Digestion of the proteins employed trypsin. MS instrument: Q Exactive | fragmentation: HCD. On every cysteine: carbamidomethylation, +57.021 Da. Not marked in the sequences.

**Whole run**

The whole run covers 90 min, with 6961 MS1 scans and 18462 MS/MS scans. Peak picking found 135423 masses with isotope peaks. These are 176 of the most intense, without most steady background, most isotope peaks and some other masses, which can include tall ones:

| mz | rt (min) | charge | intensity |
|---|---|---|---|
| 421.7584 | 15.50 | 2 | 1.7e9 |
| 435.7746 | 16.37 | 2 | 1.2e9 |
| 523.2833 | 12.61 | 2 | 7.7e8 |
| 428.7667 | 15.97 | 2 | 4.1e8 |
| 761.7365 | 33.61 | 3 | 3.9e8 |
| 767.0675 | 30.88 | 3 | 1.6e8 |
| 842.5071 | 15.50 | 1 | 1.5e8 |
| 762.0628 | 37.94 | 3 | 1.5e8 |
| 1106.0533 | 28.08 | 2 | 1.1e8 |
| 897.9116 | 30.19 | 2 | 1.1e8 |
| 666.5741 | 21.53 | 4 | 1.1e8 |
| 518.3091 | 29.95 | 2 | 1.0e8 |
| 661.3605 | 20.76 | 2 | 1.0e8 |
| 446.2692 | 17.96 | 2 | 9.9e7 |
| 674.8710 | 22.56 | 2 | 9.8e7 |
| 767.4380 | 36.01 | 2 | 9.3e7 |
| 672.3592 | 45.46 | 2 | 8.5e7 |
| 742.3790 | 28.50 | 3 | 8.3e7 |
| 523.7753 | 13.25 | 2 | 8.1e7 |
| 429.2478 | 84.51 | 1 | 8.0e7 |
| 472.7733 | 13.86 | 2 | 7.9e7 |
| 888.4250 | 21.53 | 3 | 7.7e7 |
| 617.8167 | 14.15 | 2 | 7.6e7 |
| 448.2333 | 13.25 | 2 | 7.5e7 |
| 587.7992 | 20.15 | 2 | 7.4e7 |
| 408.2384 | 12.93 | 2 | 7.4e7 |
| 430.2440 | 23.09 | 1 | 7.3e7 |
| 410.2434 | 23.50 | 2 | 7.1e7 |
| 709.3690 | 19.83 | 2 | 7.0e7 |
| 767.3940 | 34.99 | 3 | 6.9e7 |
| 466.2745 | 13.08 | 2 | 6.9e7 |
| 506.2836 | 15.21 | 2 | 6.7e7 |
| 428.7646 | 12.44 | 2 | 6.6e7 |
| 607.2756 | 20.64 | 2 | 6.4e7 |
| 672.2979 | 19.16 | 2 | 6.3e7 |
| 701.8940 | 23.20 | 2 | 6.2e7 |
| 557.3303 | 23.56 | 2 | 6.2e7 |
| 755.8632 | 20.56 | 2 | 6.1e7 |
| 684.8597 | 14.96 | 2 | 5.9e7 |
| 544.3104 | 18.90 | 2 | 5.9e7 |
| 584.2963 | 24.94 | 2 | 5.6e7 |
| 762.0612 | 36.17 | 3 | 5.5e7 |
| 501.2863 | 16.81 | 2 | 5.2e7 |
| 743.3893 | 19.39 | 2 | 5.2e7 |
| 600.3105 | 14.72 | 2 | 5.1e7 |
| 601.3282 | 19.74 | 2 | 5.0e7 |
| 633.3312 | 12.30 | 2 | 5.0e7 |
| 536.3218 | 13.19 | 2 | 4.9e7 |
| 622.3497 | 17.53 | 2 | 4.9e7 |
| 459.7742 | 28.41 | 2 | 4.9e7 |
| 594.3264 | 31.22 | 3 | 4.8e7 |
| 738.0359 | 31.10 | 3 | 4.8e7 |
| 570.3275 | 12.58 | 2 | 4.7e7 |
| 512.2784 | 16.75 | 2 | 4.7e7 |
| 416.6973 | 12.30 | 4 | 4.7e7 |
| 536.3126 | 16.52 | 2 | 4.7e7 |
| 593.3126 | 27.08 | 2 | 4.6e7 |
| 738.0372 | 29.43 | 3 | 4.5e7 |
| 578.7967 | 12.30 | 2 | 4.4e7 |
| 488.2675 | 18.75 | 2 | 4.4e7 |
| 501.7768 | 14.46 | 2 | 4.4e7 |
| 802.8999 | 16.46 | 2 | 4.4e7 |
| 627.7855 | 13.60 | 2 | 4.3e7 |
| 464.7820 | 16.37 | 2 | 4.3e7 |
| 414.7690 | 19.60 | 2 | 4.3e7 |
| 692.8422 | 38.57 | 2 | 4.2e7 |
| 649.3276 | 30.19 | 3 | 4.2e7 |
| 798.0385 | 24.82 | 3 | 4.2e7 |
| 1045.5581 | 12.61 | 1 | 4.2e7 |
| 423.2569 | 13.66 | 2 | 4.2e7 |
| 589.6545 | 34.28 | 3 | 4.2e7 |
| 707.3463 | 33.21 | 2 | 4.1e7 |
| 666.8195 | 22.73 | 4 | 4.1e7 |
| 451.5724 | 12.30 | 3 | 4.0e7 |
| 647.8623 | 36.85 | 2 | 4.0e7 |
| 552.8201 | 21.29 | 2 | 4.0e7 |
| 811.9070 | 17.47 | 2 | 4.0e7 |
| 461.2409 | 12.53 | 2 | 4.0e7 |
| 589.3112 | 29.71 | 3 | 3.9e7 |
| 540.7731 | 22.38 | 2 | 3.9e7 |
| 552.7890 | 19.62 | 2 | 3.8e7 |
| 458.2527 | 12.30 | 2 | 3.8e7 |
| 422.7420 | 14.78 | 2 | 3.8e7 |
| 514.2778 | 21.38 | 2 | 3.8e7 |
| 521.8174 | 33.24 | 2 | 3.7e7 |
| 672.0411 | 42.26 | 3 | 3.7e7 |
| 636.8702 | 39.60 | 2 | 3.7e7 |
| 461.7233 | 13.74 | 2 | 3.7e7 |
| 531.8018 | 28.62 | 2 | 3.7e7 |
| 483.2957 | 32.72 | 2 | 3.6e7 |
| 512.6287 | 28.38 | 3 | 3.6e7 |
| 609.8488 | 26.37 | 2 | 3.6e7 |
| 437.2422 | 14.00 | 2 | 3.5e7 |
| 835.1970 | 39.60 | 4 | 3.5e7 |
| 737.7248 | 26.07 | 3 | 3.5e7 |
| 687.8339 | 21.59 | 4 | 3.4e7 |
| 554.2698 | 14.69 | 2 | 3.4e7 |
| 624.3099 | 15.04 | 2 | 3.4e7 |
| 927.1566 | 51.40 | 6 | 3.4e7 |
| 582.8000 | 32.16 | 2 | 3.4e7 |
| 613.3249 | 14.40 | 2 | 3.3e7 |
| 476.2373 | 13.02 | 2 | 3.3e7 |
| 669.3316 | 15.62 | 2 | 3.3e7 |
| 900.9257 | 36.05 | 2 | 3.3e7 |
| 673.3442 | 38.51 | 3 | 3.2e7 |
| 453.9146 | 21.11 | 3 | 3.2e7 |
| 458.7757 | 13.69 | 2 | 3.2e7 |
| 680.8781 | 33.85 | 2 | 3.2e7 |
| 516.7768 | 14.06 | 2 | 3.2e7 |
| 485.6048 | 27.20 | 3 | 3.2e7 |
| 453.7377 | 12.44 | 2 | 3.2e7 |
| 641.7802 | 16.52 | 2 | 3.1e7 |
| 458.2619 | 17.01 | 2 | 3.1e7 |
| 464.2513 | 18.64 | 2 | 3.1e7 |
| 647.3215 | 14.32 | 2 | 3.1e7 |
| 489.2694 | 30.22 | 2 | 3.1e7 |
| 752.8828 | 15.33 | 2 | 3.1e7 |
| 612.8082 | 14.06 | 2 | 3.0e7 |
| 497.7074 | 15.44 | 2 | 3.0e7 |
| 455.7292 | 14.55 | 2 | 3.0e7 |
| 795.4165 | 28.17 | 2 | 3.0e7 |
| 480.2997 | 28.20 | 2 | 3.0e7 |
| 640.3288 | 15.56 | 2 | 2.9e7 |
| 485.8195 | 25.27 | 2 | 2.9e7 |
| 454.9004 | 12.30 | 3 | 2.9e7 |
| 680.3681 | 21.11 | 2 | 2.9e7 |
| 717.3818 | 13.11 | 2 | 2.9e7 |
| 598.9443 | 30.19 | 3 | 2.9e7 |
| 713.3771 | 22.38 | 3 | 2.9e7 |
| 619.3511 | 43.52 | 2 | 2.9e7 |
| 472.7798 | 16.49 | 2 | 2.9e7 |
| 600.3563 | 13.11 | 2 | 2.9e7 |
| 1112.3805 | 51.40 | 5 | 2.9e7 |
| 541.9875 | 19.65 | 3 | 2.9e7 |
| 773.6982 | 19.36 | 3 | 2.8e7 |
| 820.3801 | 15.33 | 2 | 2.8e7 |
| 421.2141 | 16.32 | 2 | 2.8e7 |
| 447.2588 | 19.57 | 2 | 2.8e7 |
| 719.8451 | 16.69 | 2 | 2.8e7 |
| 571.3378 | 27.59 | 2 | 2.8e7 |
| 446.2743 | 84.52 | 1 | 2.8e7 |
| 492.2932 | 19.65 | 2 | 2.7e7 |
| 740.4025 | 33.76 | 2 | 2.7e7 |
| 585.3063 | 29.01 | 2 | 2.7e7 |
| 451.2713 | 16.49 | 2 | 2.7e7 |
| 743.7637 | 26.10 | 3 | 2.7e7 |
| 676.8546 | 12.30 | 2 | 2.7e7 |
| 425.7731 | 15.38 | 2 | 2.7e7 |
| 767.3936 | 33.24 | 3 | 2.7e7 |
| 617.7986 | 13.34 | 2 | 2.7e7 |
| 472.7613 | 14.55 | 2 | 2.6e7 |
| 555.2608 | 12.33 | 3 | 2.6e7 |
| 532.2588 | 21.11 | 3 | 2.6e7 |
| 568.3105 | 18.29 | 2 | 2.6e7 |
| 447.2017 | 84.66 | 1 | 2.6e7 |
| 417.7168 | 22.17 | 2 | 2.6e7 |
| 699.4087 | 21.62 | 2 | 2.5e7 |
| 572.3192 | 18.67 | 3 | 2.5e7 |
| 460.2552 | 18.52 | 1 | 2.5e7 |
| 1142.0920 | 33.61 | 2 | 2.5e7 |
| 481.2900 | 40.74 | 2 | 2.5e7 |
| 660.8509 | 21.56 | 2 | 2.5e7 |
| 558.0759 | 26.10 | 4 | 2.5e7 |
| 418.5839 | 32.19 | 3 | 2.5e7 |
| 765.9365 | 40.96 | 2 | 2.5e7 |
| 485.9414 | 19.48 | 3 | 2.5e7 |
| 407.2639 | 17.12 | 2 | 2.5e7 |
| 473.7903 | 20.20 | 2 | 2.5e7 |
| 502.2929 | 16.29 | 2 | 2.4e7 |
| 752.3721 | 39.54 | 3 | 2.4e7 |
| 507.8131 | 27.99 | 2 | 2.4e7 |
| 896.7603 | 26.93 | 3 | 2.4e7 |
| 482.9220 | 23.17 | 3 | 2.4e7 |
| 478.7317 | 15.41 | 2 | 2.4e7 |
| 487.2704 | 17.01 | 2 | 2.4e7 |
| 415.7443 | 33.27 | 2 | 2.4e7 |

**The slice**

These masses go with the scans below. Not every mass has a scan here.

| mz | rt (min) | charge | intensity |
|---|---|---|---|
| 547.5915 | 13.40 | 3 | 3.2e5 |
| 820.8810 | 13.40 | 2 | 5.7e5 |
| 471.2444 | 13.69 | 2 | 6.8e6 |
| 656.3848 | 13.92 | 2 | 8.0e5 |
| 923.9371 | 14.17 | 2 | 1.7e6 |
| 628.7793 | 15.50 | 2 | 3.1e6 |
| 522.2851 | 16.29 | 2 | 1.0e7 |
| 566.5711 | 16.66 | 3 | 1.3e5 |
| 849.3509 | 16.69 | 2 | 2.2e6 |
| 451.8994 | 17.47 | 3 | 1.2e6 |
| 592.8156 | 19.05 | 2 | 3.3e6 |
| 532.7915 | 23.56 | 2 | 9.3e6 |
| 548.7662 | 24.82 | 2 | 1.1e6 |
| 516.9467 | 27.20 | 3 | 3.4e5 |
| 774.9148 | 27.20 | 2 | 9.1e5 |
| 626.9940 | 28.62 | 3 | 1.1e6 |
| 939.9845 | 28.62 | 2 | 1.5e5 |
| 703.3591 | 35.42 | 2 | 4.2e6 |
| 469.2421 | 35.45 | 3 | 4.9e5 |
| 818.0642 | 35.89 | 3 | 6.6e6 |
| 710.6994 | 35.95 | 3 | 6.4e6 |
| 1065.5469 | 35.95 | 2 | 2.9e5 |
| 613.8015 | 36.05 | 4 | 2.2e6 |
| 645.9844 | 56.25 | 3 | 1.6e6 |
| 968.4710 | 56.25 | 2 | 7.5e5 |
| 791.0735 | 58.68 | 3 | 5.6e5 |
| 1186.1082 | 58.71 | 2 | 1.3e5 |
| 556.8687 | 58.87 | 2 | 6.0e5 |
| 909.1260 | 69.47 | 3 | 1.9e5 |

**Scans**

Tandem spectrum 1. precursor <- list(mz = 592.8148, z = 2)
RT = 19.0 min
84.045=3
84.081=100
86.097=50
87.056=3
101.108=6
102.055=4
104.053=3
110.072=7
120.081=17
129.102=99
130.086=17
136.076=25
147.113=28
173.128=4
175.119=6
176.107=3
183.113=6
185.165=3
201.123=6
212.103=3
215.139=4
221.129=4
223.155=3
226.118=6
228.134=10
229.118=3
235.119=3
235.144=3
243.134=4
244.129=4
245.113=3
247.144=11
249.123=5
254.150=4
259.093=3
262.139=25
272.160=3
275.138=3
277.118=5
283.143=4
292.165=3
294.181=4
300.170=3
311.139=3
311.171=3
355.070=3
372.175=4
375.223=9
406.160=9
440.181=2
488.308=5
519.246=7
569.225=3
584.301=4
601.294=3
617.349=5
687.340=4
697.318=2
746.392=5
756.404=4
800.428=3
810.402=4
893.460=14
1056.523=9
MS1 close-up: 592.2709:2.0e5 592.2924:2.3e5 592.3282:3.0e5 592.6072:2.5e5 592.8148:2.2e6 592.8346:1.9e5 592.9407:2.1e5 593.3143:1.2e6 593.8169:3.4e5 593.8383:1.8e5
Best hit: KYFEELIDK [99%]
Fragment matches: 84.081 imm. K-NH3; 129.102 y1-H2O; 86.097 imm. L/I; 147.113 y1; 262.139 y2; 136.076 imm. Y; 130.086 y1-NH3; 120.081 imm. F; 893.460 y7; 406.160 internal-FEE; 375.223 y3; 1056.523 y8; 519.246 internal-FEEL; 101.108 a1; 746.392 y6; 488.308 y4; 617.349 y5; 244.129 y2-H2O; 584.301 prec-NH3^2; 372.175 internal-EEL; 810.402 b6; 102.055 imm. E; 275.138 b2-NH3; 569.225 internal-YFEE; 300.170 y5-H2O^2; 84.045 imm. E-H2O; 292.165 b2; 245.113 y2-NH3; 440.181 internal-YFE; 697.318 b5

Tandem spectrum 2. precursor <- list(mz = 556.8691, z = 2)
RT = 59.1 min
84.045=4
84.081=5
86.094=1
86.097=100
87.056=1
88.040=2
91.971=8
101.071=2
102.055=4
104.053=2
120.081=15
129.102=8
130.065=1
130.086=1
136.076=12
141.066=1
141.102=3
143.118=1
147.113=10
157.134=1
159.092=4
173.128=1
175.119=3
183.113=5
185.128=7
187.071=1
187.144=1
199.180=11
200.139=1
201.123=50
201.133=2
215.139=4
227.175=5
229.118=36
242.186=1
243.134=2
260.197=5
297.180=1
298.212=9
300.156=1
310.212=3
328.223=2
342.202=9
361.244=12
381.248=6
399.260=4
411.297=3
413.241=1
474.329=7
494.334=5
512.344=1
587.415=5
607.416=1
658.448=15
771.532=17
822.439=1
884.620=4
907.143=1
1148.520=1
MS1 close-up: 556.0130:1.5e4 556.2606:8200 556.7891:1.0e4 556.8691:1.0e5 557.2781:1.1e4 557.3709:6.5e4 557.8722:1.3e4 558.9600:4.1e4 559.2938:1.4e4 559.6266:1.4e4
Best hit: DLIIALITLK [99%]
Fragment matches: 86.097 imm. L/I; 201.123 a2; 229.118 b2; 771.532 y7; 658.448 y6; 361.244 y3; 199.180 internal-LI-CO; 147.113 y1; 298.212 internal-IIA; 342.202 b3; 129.102 y1-H2O; 185.128 internal-IA; 474.329 y4; 227.175 internal-LI; 260.197 y2; 84.081 imm. K-NH3; 587.415 y5; 884.620 y8; 399.260 internal-ALIT; 215.139 internal-IT; 310.212 internal-LIT-H2O; 411.297 internal-LIIA; 88.040 a1; 328.223 internal-LIT; 187.144 internal-IT-CO; 130.086 y1-NH3; 157.134 internal-IA-CO; 242.186 y2-H2O

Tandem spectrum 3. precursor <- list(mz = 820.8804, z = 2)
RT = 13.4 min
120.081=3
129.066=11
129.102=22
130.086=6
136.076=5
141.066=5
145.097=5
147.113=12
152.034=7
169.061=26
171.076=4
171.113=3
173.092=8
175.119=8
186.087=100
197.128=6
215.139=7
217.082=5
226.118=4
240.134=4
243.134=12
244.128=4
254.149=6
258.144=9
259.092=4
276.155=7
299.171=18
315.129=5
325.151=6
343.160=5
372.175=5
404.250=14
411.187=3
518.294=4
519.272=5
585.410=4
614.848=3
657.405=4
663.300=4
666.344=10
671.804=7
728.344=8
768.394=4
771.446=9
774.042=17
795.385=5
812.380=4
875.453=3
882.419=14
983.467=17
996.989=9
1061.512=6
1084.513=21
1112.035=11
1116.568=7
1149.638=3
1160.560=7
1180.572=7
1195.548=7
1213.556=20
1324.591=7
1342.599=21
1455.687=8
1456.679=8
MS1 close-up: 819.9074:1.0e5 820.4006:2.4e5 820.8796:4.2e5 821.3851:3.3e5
Best hit: GQIEETTSEFDKEK [90%]
Fragment matches: 186.087 b2; 169.061 b2-NH3; 129.102 y1-H2O; 1342.599 y11; 1084.513 y9; 1213.556 y10; 299.171 b3; 983.467 y8; 404.250 y3; 882.419 y7; 147.113 y1; 243.134 internal-IE; 666.344 y5; 258.144 y2-H2O; 1456.679 y12+i; 728.344 y12^2; 1455.687 y12; 1195.548 y10-H2O; 276.155 y2; 671.804 y11^2; 215.139 internal-IE-CO; 1324.591 y11-H2O; 130.086 y1-NH3; 519.272 y4; 795.385 y6; 372.175 internal-IEE; 217.082 internal-SE; 244.128 internal-DK; 259.092 internal-EE; 411.187 b4-NH3; 120.081 imm. F

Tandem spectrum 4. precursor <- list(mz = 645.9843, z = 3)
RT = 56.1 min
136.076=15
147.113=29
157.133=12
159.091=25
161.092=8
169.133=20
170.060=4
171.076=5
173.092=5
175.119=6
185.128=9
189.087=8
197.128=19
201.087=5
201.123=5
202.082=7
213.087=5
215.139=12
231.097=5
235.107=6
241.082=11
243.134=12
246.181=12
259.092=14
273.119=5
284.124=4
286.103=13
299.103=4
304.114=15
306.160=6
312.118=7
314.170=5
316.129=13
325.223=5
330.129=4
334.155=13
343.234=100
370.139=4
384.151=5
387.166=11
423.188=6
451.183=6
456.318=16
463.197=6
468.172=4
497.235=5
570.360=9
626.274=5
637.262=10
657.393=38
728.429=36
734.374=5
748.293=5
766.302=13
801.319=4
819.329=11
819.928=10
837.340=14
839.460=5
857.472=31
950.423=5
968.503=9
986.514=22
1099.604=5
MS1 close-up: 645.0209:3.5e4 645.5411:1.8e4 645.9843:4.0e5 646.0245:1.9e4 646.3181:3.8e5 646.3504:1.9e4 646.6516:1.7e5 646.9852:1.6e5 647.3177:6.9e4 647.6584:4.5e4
Best hit: TSDFWEALEEASNLPVK [99%]
Fragment matches: 343.234 y3; 657.393 y6; 728.429 y7; 857.472 y8; 147.113 y1; 159.091 imm. W; 986.514 y9; 169.133 internal-PV-CO; 197.128 internal-PV; 456.318 y4; 304.114 b3; 259.092 internal-EE; 837.340 b7; 286.103 b3-H2O; 766.302 b6; 334.155 internal-FW; 316.129 internal-WE; 157.133 internal-AL-CO; 246.181 y2; 243.134 internal-LE; 215.139 internal-LE-CO; 241.082 internal-EE-H2O; 387.166 internal-WEA; 819.329 b7-H2O; 637.262 b5; 185.128 internal-AL; 968.503 y9-H2O; 570.360 y5; 189.087 b2; 161.092 a2; 202.082 internal-SN; 312.118 internal-EEA-H2O; 423.188 a4; 306.160 internal-FW-CO; 463.197 internal-FWE; 451.183 b4; 201.087 internal-EA; 231.097 internal-EE-CO; 325.223 y3-H2O; 748.293 b6-H2O; 314.170 internal-EAL; 173.092 internal-EA-CO; 273.119 internal-ASN; 950.423 b8; 734.374 y13-H2O^2; 839.460 y8-H2O; 171.076 b2-H2O; 1099.604 y10; 330.129 internal-EEA

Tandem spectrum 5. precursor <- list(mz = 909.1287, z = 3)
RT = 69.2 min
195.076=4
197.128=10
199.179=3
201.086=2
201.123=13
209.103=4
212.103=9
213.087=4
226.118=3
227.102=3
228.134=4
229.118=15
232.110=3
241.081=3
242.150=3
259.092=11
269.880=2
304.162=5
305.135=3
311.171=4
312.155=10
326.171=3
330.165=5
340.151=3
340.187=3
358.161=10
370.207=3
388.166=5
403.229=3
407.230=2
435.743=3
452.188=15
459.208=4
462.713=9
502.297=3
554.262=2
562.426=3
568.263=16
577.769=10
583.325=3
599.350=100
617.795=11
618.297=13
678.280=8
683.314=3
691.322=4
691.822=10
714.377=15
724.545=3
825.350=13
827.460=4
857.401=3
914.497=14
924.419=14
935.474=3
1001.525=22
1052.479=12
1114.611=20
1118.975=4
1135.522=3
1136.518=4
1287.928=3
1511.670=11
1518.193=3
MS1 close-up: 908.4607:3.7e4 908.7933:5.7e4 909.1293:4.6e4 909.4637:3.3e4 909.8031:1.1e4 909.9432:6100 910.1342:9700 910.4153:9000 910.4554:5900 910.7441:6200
Best hit: not identified

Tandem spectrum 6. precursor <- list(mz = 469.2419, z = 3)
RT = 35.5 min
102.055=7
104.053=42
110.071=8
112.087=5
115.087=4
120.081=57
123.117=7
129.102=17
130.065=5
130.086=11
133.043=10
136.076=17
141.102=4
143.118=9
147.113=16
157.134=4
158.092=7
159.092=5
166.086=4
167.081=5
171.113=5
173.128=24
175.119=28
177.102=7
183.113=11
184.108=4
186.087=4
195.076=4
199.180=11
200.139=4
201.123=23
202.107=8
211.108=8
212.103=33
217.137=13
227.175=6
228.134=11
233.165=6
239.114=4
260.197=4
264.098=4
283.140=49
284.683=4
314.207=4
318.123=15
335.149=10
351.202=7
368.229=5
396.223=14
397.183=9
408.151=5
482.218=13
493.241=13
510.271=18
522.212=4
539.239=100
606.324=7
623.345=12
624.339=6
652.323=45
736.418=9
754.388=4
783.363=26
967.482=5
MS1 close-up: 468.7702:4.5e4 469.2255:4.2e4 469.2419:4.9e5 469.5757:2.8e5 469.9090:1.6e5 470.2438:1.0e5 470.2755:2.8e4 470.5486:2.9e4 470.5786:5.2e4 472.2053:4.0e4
Best hit: INPNALMIGFCR [99%]
Fragment matches: 539.239 y4; 120.081 imm. F; 283.140 internal-PNA; 652.323 y5; 104.053 imm. M; 212.103 internal-NP; 175.119 y1; 783.363 y6; 510.271 b5; 318.123 y2-NH3; 396.223 internal-PNAL; 493.241 b5-NH3; 482.218 y3; 623.345 b6; 228.134 b2; 335.149 y2; 133.043 imm. C(cam); 397.183 internal-NPNA; 143.118 internal-IG-CO; 211.108 b2-NH3; 158.092 y1-NH3; 606.324 b6-NH3; 171.113 internal-IG; 112.087 imm. R-NH3; 967.482 y8; 522.212 y4-NH3; 184.108 internal-NP-CO; 754.388 b7; 200.139 a2; 186.087 internal-NA

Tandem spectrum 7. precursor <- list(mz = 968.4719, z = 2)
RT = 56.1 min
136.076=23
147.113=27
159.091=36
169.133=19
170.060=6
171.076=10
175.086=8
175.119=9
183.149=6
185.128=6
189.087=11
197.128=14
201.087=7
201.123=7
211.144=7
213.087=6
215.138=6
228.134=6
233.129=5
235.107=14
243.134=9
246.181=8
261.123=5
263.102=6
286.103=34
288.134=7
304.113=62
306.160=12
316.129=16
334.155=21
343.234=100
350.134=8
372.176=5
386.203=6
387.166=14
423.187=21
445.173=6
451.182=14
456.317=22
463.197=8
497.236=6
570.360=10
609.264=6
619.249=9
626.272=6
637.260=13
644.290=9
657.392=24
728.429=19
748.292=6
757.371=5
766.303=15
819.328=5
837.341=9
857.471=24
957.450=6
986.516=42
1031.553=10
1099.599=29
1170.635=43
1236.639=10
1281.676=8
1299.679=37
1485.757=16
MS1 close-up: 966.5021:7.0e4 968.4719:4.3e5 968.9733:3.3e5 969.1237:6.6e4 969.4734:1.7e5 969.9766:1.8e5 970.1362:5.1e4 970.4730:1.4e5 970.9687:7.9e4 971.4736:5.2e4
The same neutral mass as scan 4, at another charge and at about the same time. The peaks in common include scan 4's y3, y4, y5, y6, y7, y8, y9 and y10.
Best hit: TSDFWEALEEASNLPVK [99%]
Fragment matches: 343.234 y3; 304.113 b3; 1170.635 y11; 986.516 y9; 1299.679 y12; 159.091 imm. W; 286.103 b3-H2O; 1099.599 y10; 147.113 y1; 857.471 y8; 657.392 y6; 456.317 y4; 334.155 internal-FW; 423.187 a4; 728.429 y7; 169.133 internal-PV-CO; 1485.757 y13; 316.129 internal-WE; 766.303 b6; 451.182 b4; 387.166 internal-WEA; 235.107 internal-DF-CO; 197.128 internal-PV; 637.260 b5; 306.160 internal-FW-CO; 189.087 b2; 171.076 b2-H2O; 570.360 y5; 837.341 b7; 243.134 internal-LE; 619.249 b5-H2O; 350.134 internal-SDF; 463.197 internal-FWE; 1281.676 y12-H2O; 246.181 y2; 211.144 internal-LP; 201.087 internal-EA; 288.134 internal-WE-CO; 263.102 internal-DF; 748.292 b6-H2O; 609.264 a5; 183.149 internal-LP-CO; 185.128 internal-AL; 386.203 internal-ASNL; 215.138 internal-LE-CO; 228.134 internal-NL; 372.176 internal-LEE; 819.328 b7-H2O

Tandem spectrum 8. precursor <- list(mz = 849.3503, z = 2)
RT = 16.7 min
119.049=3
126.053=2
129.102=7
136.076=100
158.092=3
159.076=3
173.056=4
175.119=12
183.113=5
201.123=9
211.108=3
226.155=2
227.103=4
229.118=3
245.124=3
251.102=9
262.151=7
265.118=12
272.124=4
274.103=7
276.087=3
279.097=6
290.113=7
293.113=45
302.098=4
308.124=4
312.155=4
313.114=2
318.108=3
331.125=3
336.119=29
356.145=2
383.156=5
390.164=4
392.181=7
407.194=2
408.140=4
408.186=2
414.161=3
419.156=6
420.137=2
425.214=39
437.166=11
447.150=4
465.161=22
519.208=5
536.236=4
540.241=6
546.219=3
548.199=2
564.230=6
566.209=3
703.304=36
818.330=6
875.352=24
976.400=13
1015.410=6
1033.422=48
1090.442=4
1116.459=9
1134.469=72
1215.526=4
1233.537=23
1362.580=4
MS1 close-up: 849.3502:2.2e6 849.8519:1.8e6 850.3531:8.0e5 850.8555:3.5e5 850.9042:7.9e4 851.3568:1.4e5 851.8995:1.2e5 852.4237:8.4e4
Best hit: GDYEVTGTGDYDYSR [99%]
Fragment matches: 136.076 imm. Y; 1134.469 y10; 1033.422 y9; 293.113 internal-YE; 425.214 y3; 703.304 y5; 336.119 b3; 875.352 y7; 1233.537 y11; 465.161 b4; 976.400 y8; 175.119 y1; 265.118 internal-YE-CO; 437.166 a4; 1116.459 y10-H2O; 201.123 internal-VT; 251.102 internal-YS; 262.151 y2; 392.181 internal-YEV; 274.103 internal-TGD; 279.097 internal-DY; 818.330 y6; 1015.410 y9-H2O; 540.241 y4; 564.230 b5; 183.113 internal-VT-H2O; 447.150 b4-H2O; 408.140 internal-DYE; 1215.526 y11-H2O; 1362.580 y12; 308.124 a3; 173.056 b2; 536.236 a5; 229.118 internal-EV; 211.108 internal-EV-H2O; 546.219 b5-H2O; 318.108 b3-H2O; 159.076 internal-TG; 158.092 y1-NH3; 245.124 y2-NH3; 331.125 internal-GTGD; 408.186 y3-NH3

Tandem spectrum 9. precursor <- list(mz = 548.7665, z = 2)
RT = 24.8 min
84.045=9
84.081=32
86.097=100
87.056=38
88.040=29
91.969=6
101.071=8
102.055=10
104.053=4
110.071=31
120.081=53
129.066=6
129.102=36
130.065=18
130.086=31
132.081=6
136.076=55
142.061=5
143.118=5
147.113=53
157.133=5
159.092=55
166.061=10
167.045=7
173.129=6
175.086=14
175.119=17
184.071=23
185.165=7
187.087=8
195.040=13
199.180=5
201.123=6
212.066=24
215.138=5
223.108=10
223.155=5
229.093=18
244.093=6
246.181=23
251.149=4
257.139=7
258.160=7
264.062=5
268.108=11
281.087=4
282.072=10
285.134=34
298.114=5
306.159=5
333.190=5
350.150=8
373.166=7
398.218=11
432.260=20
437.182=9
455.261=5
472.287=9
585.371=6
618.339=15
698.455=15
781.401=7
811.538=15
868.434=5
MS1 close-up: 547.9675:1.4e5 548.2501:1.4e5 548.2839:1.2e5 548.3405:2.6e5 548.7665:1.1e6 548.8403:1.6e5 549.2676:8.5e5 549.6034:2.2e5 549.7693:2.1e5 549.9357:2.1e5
Best hit: NNSYWWVK [99%]
Fragment matches: 136.076 imm. Y; 159.092 imm. W; 147.113 y1; 87.056 a1; 129.102 y1-H2O; 84.081 imm. K-NH3; 130.086 y1-NH3; 212.066 b2-NH3; 246.181 y2; 432.260 y3; 229.093 b2; 618.339 y4; 437.182 internal-SYW; 781.401 y5; 298.114 b3-H2O; 868.434 y6

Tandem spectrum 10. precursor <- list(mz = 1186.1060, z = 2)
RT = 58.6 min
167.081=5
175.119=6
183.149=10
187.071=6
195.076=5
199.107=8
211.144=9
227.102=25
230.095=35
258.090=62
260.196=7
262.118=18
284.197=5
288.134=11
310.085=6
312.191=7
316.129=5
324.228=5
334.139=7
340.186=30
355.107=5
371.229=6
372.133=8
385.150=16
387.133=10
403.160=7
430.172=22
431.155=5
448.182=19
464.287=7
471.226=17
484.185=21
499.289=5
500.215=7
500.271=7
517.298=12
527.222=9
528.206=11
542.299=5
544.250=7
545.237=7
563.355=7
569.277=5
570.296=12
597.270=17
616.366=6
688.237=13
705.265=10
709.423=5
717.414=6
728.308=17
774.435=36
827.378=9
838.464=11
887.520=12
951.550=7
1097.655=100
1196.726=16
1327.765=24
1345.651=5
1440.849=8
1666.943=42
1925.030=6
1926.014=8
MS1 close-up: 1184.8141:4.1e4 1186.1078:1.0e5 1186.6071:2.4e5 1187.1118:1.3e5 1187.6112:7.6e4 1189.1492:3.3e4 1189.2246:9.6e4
Best hit: EGFNPCPEIMVPLIGTVQELK [99%]
Fragment matches: 1097.655 y10; 258.090 internal-PC; 1666.943 y15; 774.435 y7; 230.095 internal-PC-CO; 340.186 internal-PEI; 227.102 internal-PE; 1327.765 y12; 430.172 b4-H2O; 484.185 internal-PCPE; 448.182 b4; 262.118 internal-FN; 471.226 internal-PEIM; 728.308 internal-PCPEIM; 597.270 internal-PCPEI; 1196.726 y11; 688.237 b6-NH3; 570.296 internal-PEIMV; 517.298 y4; 887.520 y8; 528.206 b5-NH3; 183.149 internal-PL-CO; 705.265 b6; 387.133 internal-CPE; 211.144 internal-PL; 527.222 b5-H2O; 199.107 internal-PE-CO; 1440.849 y13; 372.133 internal-NPC; 545.237 b5; 500.215 internal-CPEI; 260.196 y2; 500.271 y4-NH3; 334.139 b3; 616.366 y5; 717.414 y6; 371.229 y3-H2O; 187.071 b2; 499.289 y4-H2O; 324.228 internal-PLI; 284.197 internal-LIG; 316.129 b3-H2O; 431.155 b4-NH3

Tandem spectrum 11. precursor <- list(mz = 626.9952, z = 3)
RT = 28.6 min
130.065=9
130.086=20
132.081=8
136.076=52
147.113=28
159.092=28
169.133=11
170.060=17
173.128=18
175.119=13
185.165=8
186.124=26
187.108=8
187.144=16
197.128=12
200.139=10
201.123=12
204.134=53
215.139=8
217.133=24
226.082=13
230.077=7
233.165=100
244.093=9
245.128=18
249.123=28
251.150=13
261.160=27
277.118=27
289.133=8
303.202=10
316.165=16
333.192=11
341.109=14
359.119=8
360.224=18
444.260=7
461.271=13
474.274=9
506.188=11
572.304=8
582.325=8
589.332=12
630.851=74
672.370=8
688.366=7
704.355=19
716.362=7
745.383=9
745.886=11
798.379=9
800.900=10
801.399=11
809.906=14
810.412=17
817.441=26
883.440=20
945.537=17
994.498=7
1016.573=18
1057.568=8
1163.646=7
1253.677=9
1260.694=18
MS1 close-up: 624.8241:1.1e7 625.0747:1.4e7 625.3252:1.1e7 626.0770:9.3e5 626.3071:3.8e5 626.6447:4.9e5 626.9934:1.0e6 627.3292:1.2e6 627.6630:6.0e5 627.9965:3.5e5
Best hit: IFENDPFAKLDQTGVGK [99%]
Fragment matches: 233.165 a2; 630.851 y12^2; 204.134 y2; 147.113 y1; 249.123 internal-FE-CO; 261.160 b2; 277.118 internal-FE; 186.124 y2-H2O; 817.441 y8; 217.133 internal-PF-CO; 130.086 y1-NH3; 883.440 y16^2; 704.355 y7; 245.128 internal-PF; 1016.573 y10; 360.224 y4; 1260.694 y12; 945.537 y9; 810.412 y15^2+i; 316.165 internal-PFA; 809.906 y15^2; 341.109 internal-END-H2O; 226.082 internal-EN-H2O; 461.271 y5; 589.332 y6; 801.399 y15-NH3^2; 745.886 y14^2+i; 506.188 internal-FEND; 303.202 y3; 800.900 y15-H2O^2; 200.139 internal-AK; 244.093 internal-EN; 745.383 y14^2; 582.325 y11^2; 572.304 y6-NH3; 672.370 internal-PFAKLD; 359.119 internal-END; 187.108 y2-NH3; 688.366 y13^2; 444.260 internal-PFAK; 230.077 internal-ND; 1163.646 y11

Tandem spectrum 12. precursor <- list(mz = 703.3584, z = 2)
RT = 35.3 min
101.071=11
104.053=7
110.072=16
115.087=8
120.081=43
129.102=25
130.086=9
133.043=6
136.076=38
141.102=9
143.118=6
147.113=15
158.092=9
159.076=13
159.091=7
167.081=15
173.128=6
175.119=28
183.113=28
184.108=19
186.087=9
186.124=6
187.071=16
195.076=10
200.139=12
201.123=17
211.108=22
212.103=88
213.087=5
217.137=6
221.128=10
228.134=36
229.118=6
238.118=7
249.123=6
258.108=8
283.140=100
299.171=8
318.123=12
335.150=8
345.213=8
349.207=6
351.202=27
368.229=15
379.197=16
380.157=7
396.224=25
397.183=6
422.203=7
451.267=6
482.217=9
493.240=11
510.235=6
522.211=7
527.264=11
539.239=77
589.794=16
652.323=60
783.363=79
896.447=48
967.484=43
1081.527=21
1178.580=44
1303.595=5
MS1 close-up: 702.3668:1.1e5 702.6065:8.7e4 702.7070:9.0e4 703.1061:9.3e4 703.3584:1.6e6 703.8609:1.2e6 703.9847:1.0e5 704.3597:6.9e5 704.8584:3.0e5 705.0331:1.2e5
The same neutral mass as scan 6, at another charge and at about the same time. Shared peaks include that scan's b2, y1, y2, y3, y4, y5, y6 and y8.
Best hit: INPNALMIGFCR [99%]
Fragment matches: 283.140 internal-PNA; 212.103 internal-NP; 783.363 y6; 539.239 y4; 652.323 y5; 896.447 y7; 1178.580 y10; 967.484 y8; 120.081 imm. F; 228.134 b2; 175.119 y1; 396.224 internal-PNAL; 211.108 b2-NH3; 1081.527 y9; 184.108 internal-NP-CO; 589.794 y10^2; 200.139 a2; 318.123 y2-NH3; 527.264 internal-PNALM; 493.240 b5-NH3; 186.087 internal-NA; 482.217 y3; 158.092 y1-NH3; 299.171 internal-NAL; 335.150 y2; 104.053 imm. M; 422.203 b4-NH3; 522.211 y4-NH3; 397.183 internal-NPNA; 133.043 imm. C(cam)

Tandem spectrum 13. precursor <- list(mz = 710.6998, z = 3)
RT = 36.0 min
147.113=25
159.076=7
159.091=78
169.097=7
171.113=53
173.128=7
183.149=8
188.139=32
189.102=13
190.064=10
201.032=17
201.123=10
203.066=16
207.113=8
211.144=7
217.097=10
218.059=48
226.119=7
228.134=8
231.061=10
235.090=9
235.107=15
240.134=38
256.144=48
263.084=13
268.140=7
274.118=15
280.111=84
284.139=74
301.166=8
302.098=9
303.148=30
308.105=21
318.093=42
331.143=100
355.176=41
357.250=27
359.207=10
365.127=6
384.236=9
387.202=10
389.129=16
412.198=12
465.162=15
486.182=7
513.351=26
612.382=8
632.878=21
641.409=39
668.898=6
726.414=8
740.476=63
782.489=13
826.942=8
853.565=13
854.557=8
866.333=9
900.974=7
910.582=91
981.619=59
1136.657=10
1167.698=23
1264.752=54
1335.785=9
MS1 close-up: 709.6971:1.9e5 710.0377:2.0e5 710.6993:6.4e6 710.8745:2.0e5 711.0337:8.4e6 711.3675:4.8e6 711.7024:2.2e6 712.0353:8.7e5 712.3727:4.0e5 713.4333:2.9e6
Best hit: LGCFSDDAPWAGIVQRPLK [99%]
Fragment matches: 331.143 b3; 910.582 y8; 280.111 internal-CF-CO; 159.091 imm. W; 284.139 internal-PW; 740.476 y6; 981.619 y9; 1264.752 y11; 171.113 b2; 256.144 internal-PW-CO; 218.059 internal-GC; 318.093 internal-SDD; 355.176 internal-APW; 641.409 y5; 303.148 a3; 357.250 y3; 513.351 y4; 147.113 y1; 1167.698 y10; 632.878 y11^2; 308.105 internal-CF; 203.066 internal-SD; 389.129 internal-SDDA; 235.107 internal-FS; 465.162 internal-FSDD; 853.565 y7; 412.198 internal-PWAG; 190.064 internal-GC-CO; 217.097 internal-FS-H2O; 231.061 internal-DD; 302.098 internal-DDA; 384.236 internal-VQR; 866.333 b8; 1335.785 y12; 183.149 internal-PL-CO; 228.134 internal-VQ; 207.113 internal-FS-CO; 826.942 y15^2; 211.144 internal-PL; 169.097 internal-AP; 365.127 internal-GCF

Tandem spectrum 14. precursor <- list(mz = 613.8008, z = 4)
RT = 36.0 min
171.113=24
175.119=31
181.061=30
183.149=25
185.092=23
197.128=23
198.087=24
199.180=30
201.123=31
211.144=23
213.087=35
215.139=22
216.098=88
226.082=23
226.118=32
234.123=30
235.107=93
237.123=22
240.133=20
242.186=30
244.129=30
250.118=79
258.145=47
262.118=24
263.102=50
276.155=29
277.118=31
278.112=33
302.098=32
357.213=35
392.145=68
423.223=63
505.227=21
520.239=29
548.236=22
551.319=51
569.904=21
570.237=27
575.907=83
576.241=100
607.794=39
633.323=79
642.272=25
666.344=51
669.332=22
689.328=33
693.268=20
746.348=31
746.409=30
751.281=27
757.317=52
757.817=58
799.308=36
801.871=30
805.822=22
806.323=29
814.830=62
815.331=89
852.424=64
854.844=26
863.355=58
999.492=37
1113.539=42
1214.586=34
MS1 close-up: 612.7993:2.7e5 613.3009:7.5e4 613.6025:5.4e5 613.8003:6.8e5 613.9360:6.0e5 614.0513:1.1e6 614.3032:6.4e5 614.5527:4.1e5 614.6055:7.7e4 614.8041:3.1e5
Best hit: LKDFELSQNYTNFWDKFEK [99%]
Fragment matches: 633.323 b5; 392.145 internal-DFE; 852.424 y6; 423.223 y3; 551.319 y4; 666.344 y5; 258.145 y2-H2O; 1113.539 y8; 607.794 y9^2; 999.492 y7; 357.213 b3; 1214.586 y9; 689.328 y10^2; 746.348 y11^2; 242.186 b2; 801.871 y12-NH3^2; 244.129 b4-NH3^2; 746.409 b6; 520.239 internal-KDFE; 276.155 y2; 505.227 internal-DFEL

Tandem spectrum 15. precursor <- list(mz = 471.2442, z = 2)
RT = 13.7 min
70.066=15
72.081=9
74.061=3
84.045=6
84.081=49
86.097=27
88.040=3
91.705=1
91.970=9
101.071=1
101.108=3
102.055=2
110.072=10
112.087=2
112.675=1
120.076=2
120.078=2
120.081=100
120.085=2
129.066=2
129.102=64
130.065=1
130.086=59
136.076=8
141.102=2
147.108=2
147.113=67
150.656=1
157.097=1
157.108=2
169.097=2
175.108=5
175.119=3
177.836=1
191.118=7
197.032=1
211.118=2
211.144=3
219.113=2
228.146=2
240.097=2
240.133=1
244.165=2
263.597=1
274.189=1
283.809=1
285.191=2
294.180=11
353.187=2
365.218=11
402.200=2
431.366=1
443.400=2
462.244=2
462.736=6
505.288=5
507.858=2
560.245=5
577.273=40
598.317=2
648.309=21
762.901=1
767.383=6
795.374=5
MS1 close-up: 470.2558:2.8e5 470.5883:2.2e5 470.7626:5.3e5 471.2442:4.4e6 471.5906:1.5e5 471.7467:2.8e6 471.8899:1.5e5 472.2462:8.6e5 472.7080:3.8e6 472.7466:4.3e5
Best hit: RAFSDAFK [75%]
Fragment matches: 120.081 imm. F; 147.113 y1; 129.102 y1-H2O; 130.086 y1-NH3; 84.081 imm. K-NH3; 577.273 b5; 648.309 b6; 365.218 y3; 294.180 y2; 191.118 internal-AF-CO; 767.383 a7; 462.736 prec-NH3^2; 795.374 b7; 560.245 b5-NH3; 101.108 imm. K; 88.040 imm. D; 112.087 imm. R-NH3; 211.118 b2-NH3; 462.244 b4; 219.113 internal-AF; 228.146 b2

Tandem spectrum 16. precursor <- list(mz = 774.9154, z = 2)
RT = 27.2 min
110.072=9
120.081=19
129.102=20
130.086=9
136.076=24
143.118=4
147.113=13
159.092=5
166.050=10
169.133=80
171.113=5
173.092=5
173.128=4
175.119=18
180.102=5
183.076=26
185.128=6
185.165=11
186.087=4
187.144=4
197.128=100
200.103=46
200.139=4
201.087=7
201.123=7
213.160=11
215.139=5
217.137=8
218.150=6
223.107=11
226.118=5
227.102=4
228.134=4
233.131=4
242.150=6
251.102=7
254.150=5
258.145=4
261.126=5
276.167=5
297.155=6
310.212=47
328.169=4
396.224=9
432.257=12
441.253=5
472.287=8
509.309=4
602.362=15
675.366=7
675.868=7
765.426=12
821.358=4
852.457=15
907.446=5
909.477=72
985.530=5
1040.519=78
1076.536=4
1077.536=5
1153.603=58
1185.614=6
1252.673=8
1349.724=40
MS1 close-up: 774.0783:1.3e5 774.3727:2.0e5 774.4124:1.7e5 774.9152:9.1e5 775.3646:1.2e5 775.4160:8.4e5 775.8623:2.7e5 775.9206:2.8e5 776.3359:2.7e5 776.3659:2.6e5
Best hit: AQPVIMGSYGIGVTR [99%]
Fragment matches: 197.128 internal-PV; 169.133 internal-PV-CO; 1040.519 y10; 909.477 y9; 1153.603 y11; 310.212 internal-PVI; 200.103 b2; 1349.724 y13; 183.076 b2-NH3; 136.076 imm. Y; 175.119 y1; 602.362 y6; 852.457 y8; 765.426 y7; 432.257 y4; 185.165 internal-VI-CO; 213.160 internal-VI; 223.107 internal-SY-CO; 396.224 b4; 1252.673 y12; 675.868 y13^2+i; 675.366 y13^2; 201.123 internal-VT; 251.102 internal-SY; 297.155 b3; 276.167 y2; 441.253 internal-PVIM; 171.113 internal-GI; 226.118 internal-QP; 173.128 internal-VT-CO; 228.134 internal-GIG; 509.309 b5; 258.145 internal-GVT; 143.118 internal-GI-CO

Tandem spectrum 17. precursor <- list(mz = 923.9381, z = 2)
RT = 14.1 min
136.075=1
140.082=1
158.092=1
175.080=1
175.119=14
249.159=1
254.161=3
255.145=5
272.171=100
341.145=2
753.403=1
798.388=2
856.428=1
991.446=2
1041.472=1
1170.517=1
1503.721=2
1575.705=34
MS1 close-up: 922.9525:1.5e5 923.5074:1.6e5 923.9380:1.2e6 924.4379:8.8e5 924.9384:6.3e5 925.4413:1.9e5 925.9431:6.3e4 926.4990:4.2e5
Best hit: IYEENEGRPFPQDPR [60%]
Fragment matches: 272.171 y2; 1575.705 b13; 175.119 y1; 255.145 y2-NH3; 254.161 y2-H2O; 991.446 b8; 341.145 internal-PQD; 158.092 y1-NH3; 249.159 a2; 136.075 imm. Y; 856.428 y7

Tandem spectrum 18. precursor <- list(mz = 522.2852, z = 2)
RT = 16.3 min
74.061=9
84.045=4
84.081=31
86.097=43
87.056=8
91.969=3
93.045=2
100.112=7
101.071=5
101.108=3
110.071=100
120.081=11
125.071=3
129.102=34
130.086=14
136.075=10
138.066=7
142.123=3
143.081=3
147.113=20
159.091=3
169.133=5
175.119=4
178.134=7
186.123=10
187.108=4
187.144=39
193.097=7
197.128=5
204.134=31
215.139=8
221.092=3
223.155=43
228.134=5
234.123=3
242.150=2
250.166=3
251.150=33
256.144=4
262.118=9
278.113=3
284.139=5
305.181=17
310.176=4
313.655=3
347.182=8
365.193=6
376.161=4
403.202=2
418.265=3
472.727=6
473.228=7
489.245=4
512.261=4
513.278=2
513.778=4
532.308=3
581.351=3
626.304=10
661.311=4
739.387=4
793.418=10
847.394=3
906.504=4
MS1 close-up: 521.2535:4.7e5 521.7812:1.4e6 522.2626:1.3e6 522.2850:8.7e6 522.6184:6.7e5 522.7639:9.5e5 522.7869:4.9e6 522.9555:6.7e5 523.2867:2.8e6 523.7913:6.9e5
Best hit: HLNFNITGK [99%]
Fragment matches: 110.071 imm. H; 86.097 imm. L/I; 223.155 a2; 187.144 internal-IT-CO; 129.102 y1-H2O; 251.150 b2; 204.134 y2; 84.081 imm. K-NH3; 147.113 y1; 305.181 y3; 130.086 y1-NH3; 120.081 imm. F; 626.304 b5; 186.123 y2-H2O; 793.418 y7; 74.061 imm. T; 262.118 internal-NF; 347.182 b3-H2O; 215.139 internal-IT; 87.056 imm. N; 365.193 b3; 197.128 internal-IT-H2O; 228.134 internal-LN; 906.504 y8; 376.161 internal-NFN; 739.387 b6; 489.245 internal-LNFN; 187.108 y2-NH3; 512.261 b4; 532.308 y5; 234.123 internal-NF-CO; 313.655 b5^2; 418.265 y4; 101.108 imm. K; 513.278 prec-H2O^2

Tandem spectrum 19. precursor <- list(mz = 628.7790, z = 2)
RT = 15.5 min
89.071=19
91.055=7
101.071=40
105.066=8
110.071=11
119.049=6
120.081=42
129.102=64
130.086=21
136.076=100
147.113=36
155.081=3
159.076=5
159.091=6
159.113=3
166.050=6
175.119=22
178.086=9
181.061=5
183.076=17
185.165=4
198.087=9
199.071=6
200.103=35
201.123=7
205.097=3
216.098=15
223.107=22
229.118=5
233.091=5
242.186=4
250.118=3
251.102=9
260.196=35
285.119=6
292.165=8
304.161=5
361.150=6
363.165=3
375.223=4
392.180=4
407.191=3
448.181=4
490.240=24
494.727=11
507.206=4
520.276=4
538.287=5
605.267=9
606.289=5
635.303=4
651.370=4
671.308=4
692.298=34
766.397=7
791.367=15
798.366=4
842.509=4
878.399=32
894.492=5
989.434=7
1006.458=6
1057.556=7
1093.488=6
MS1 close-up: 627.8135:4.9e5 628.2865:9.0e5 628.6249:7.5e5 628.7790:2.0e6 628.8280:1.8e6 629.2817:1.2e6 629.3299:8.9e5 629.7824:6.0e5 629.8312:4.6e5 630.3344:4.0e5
Best hit: YSQSVSDWER [99%]
Fragment matches: 136.076 imm. Y; 101.071 imm. Q; 692.298 y5; 878.399 y7; 490.240 y3; 175.119 y1; 223.107 a2; 791.367 y6; 494.727 y8-H2O^2; 251.102 b2; 605.267 y4; 989.434 y8-NH3; 361.150 b3-H2O; 1006.458 y8; 159.091 imm. W; 1093.488 y9; 233.091 b2-H2O; 304.161 y2; 448.181 b4-H2O

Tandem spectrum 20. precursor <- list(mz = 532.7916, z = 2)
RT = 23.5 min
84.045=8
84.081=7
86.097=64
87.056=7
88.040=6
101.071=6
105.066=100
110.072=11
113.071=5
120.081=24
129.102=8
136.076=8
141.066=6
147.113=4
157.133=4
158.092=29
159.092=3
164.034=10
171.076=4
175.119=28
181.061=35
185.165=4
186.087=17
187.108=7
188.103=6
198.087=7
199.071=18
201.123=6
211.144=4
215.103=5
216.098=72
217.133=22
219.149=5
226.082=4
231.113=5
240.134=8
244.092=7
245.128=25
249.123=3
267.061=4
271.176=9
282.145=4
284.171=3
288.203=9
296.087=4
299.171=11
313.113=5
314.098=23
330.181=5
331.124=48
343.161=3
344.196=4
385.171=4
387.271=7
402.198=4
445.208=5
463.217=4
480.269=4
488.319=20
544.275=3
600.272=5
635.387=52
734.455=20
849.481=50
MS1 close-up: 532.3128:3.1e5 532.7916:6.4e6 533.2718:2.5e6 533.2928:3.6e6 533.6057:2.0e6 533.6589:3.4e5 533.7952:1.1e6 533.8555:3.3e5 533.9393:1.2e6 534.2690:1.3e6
Best hit: SQDVFTVIR [99%]
Fragment matches: 216.098 b2; 86.097 imm. L/I; 635.387 y5; 849.481 y7; 331.124 b3; 158.092 y1-NH3; 175.119 y1; 120.081 imm. F; 314.098 b3-NH3; 734.455 y6; 488.319 y4; 199.071 b2-NH3; 271.176 y2-NH3; 288.203 y2; 84.045 imm. Q-NH3; 198.087 b2-H2O; 244.092 internal-QD; 187.108 internal-DV-CO; 387.271 y3; 88.040 imm. D; 201.123 internal-TV; 188.103 a2; 101.071 imm. Q; 313.113 b3-H2O; 215.103 internal-DV; 231.113 internal-FT-H2O; 480.269 y8-H2O^2; 463.217 internal-DVFT; 343.161 internal-QDV; 249.123 internal-FT

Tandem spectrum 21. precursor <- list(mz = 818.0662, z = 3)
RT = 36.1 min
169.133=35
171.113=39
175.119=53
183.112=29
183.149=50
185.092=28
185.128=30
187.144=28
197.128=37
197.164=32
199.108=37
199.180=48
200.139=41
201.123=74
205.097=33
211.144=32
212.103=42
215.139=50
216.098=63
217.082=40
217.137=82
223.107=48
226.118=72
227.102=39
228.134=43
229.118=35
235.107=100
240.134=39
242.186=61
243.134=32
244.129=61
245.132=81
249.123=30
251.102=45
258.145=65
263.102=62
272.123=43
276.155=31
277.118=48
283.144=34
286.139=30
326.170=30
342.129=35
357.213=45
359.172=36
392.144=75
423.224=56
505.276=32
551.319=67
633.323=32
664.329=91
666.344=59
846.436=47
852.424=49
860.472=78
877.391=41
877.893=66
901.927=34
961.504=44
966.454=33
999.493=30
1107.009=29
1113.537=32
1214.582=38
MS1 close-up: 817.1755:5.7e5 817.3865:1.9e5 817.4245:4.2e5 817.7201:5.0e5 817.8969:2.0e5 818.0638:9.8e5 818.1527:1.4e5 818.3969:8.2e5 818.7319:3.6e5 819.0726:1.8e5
The same neutral mass as scan 14, at another charge and at about the same time. Recurring here: scan 14's y2, y3, y4, y5, y6, y7, y8 and y9.
Best hit: LKDFELSQNYTNFWDKFEK [99%]
Fragment matches: 392.144 internal-DFE; 551.319 y4; 258.145 y2-H2O; 244.129 b4-NH3^2; 242.186 b2; 666.344 y5; 423.224 y3; 852.424 y6; 357.213 b3; 961.504 b8; 1214.582 y9; 901.927 y14-NH3^2; 633.323 b5; 1113.537 y8; 276.155 y2; 999.493 y7

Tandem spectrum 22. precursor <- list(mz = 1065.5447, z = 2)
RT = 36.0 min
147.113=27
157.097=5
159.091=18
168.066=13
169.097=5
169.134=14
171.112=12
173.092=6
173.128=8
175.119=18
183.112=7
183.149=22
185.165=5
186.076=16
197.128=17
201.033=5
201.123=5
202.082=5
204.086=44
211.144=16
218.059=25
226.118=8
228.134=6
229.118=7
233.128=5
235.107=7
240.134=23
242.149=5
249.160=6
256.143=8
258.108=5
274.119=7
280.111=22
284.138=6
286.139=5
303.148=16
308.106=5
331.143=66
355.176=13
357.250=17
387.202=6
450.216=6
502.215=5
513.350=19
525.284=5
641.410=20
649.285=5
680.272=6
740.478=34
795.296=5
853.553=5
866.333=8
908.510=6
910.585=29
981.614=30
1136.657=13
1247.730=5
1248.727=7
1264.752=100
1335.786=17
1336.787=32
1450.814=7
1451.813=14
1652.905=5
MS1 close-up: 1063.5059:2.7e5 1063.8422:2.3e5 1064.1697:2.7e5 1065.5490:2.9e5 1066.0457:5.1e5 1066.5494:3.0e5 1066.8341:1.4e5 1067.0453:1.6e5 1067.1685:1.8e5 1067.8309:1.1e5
The same neutral mass as scan 13, in a different charge state and at about the same time. Shared peaks include scan 13's y4, y5, y6, y7, y8, y9, y11 and y12.
Best hit: LGCFSDDAPWAGIVQRPLK [99%]
Fragment matches: 1264.752 y11; 331.143 b3; 740.478 y6; 981.614 y9; 910.585 y8; 147.113 y1; 218.059 internal-GC; 183.149 internal-PL-CO; 280.111 internal-CF-CO; 641.410 y5; 513.350 y4; 159.091 imm. W; 1335.786 y12; 357.250 y3; 303.148 a3; 211.144 internal-PL; 355.176 internal-APW; 171.112 b2; 866.333 b8; 256.143 internal-PW-CO; 1450.814 y13; 235.107 internal-FS; 1248.727 y11-NH3+i; 680.272 b6; 228.134 internal-VQ; 284.138 internal-PW; 795.296 b7; 525.284 internal-PWAGI; 169.097 internal-AP; 1247.730 y11-NH3; 242.149 internal-AGI; 853.553 y7; 308.106 internal-CF

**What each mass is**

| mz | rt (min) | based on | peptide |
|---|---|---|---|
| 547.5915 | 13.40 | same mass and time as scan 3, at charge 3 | GQIEETTSEFDKEK |
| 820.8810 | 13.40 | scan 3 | GQIEETTSEFDKEK |
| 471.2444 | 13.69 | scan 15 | RAFSDAFK (uncertain) |
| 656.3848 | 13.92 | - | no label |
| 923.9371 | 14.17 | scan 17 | IYEENEGRPFPQDPR (uncertain) |
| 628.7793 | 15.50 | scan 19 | YSQSVSDWER |
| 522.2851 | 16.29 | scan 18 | HLNFNITGK |
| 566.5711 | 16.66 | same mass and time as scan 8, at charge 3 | GDYEVTGTGDYDYSR |
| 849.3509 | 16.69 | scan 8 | GDYEVTGTGDYDYSR |
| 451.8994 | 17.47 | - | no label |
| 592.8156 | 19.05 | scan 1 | KYFEELIDK |
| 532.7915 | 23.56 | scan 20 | SQDVFTVIR |
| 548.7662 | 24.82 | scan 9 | NNSYWWVK |
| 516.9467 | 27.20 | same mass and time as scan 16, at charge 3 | AQPVIMGSYGIGVTR |
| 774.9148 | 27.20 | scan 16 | AQPVIMGSYGIGVTR |
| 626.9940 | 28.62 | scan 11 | IFENDPFAKLDQTGVGK |
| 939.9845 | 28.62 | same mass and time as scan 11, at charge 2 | IFENDPFAKLDQTGVGK |
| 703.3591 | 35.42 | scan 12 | INPNALMIGFCR |
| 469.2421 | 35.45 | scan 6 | INPNALMIGFCR |
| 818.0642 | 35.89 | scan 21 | LKDFELSQNYTNFWDKFEK |
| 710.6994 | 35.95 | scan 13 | LGCFSDDAPWAGIVQRPLK |
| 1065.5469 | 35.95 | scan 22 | LGCFSDDAPWAGIVQRPLK |
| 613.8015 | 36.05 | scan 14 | LKDFELSQNYTNFWDKFEK |
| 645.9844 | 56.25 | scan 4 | TSDFWEALEEASNLPVK |
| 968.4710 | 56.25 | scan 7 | TSDFWEALEEASNLPVK |
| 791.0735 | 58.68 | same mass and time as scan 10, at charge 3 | EGFNPCPEIMVPLIGTVQELK |
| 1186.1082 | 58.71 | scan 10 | EGFNPCPEIMVPLIGTVQELK |
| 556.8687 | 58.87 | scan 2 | DLIIALITLK |
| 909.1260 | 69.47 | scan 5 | no label |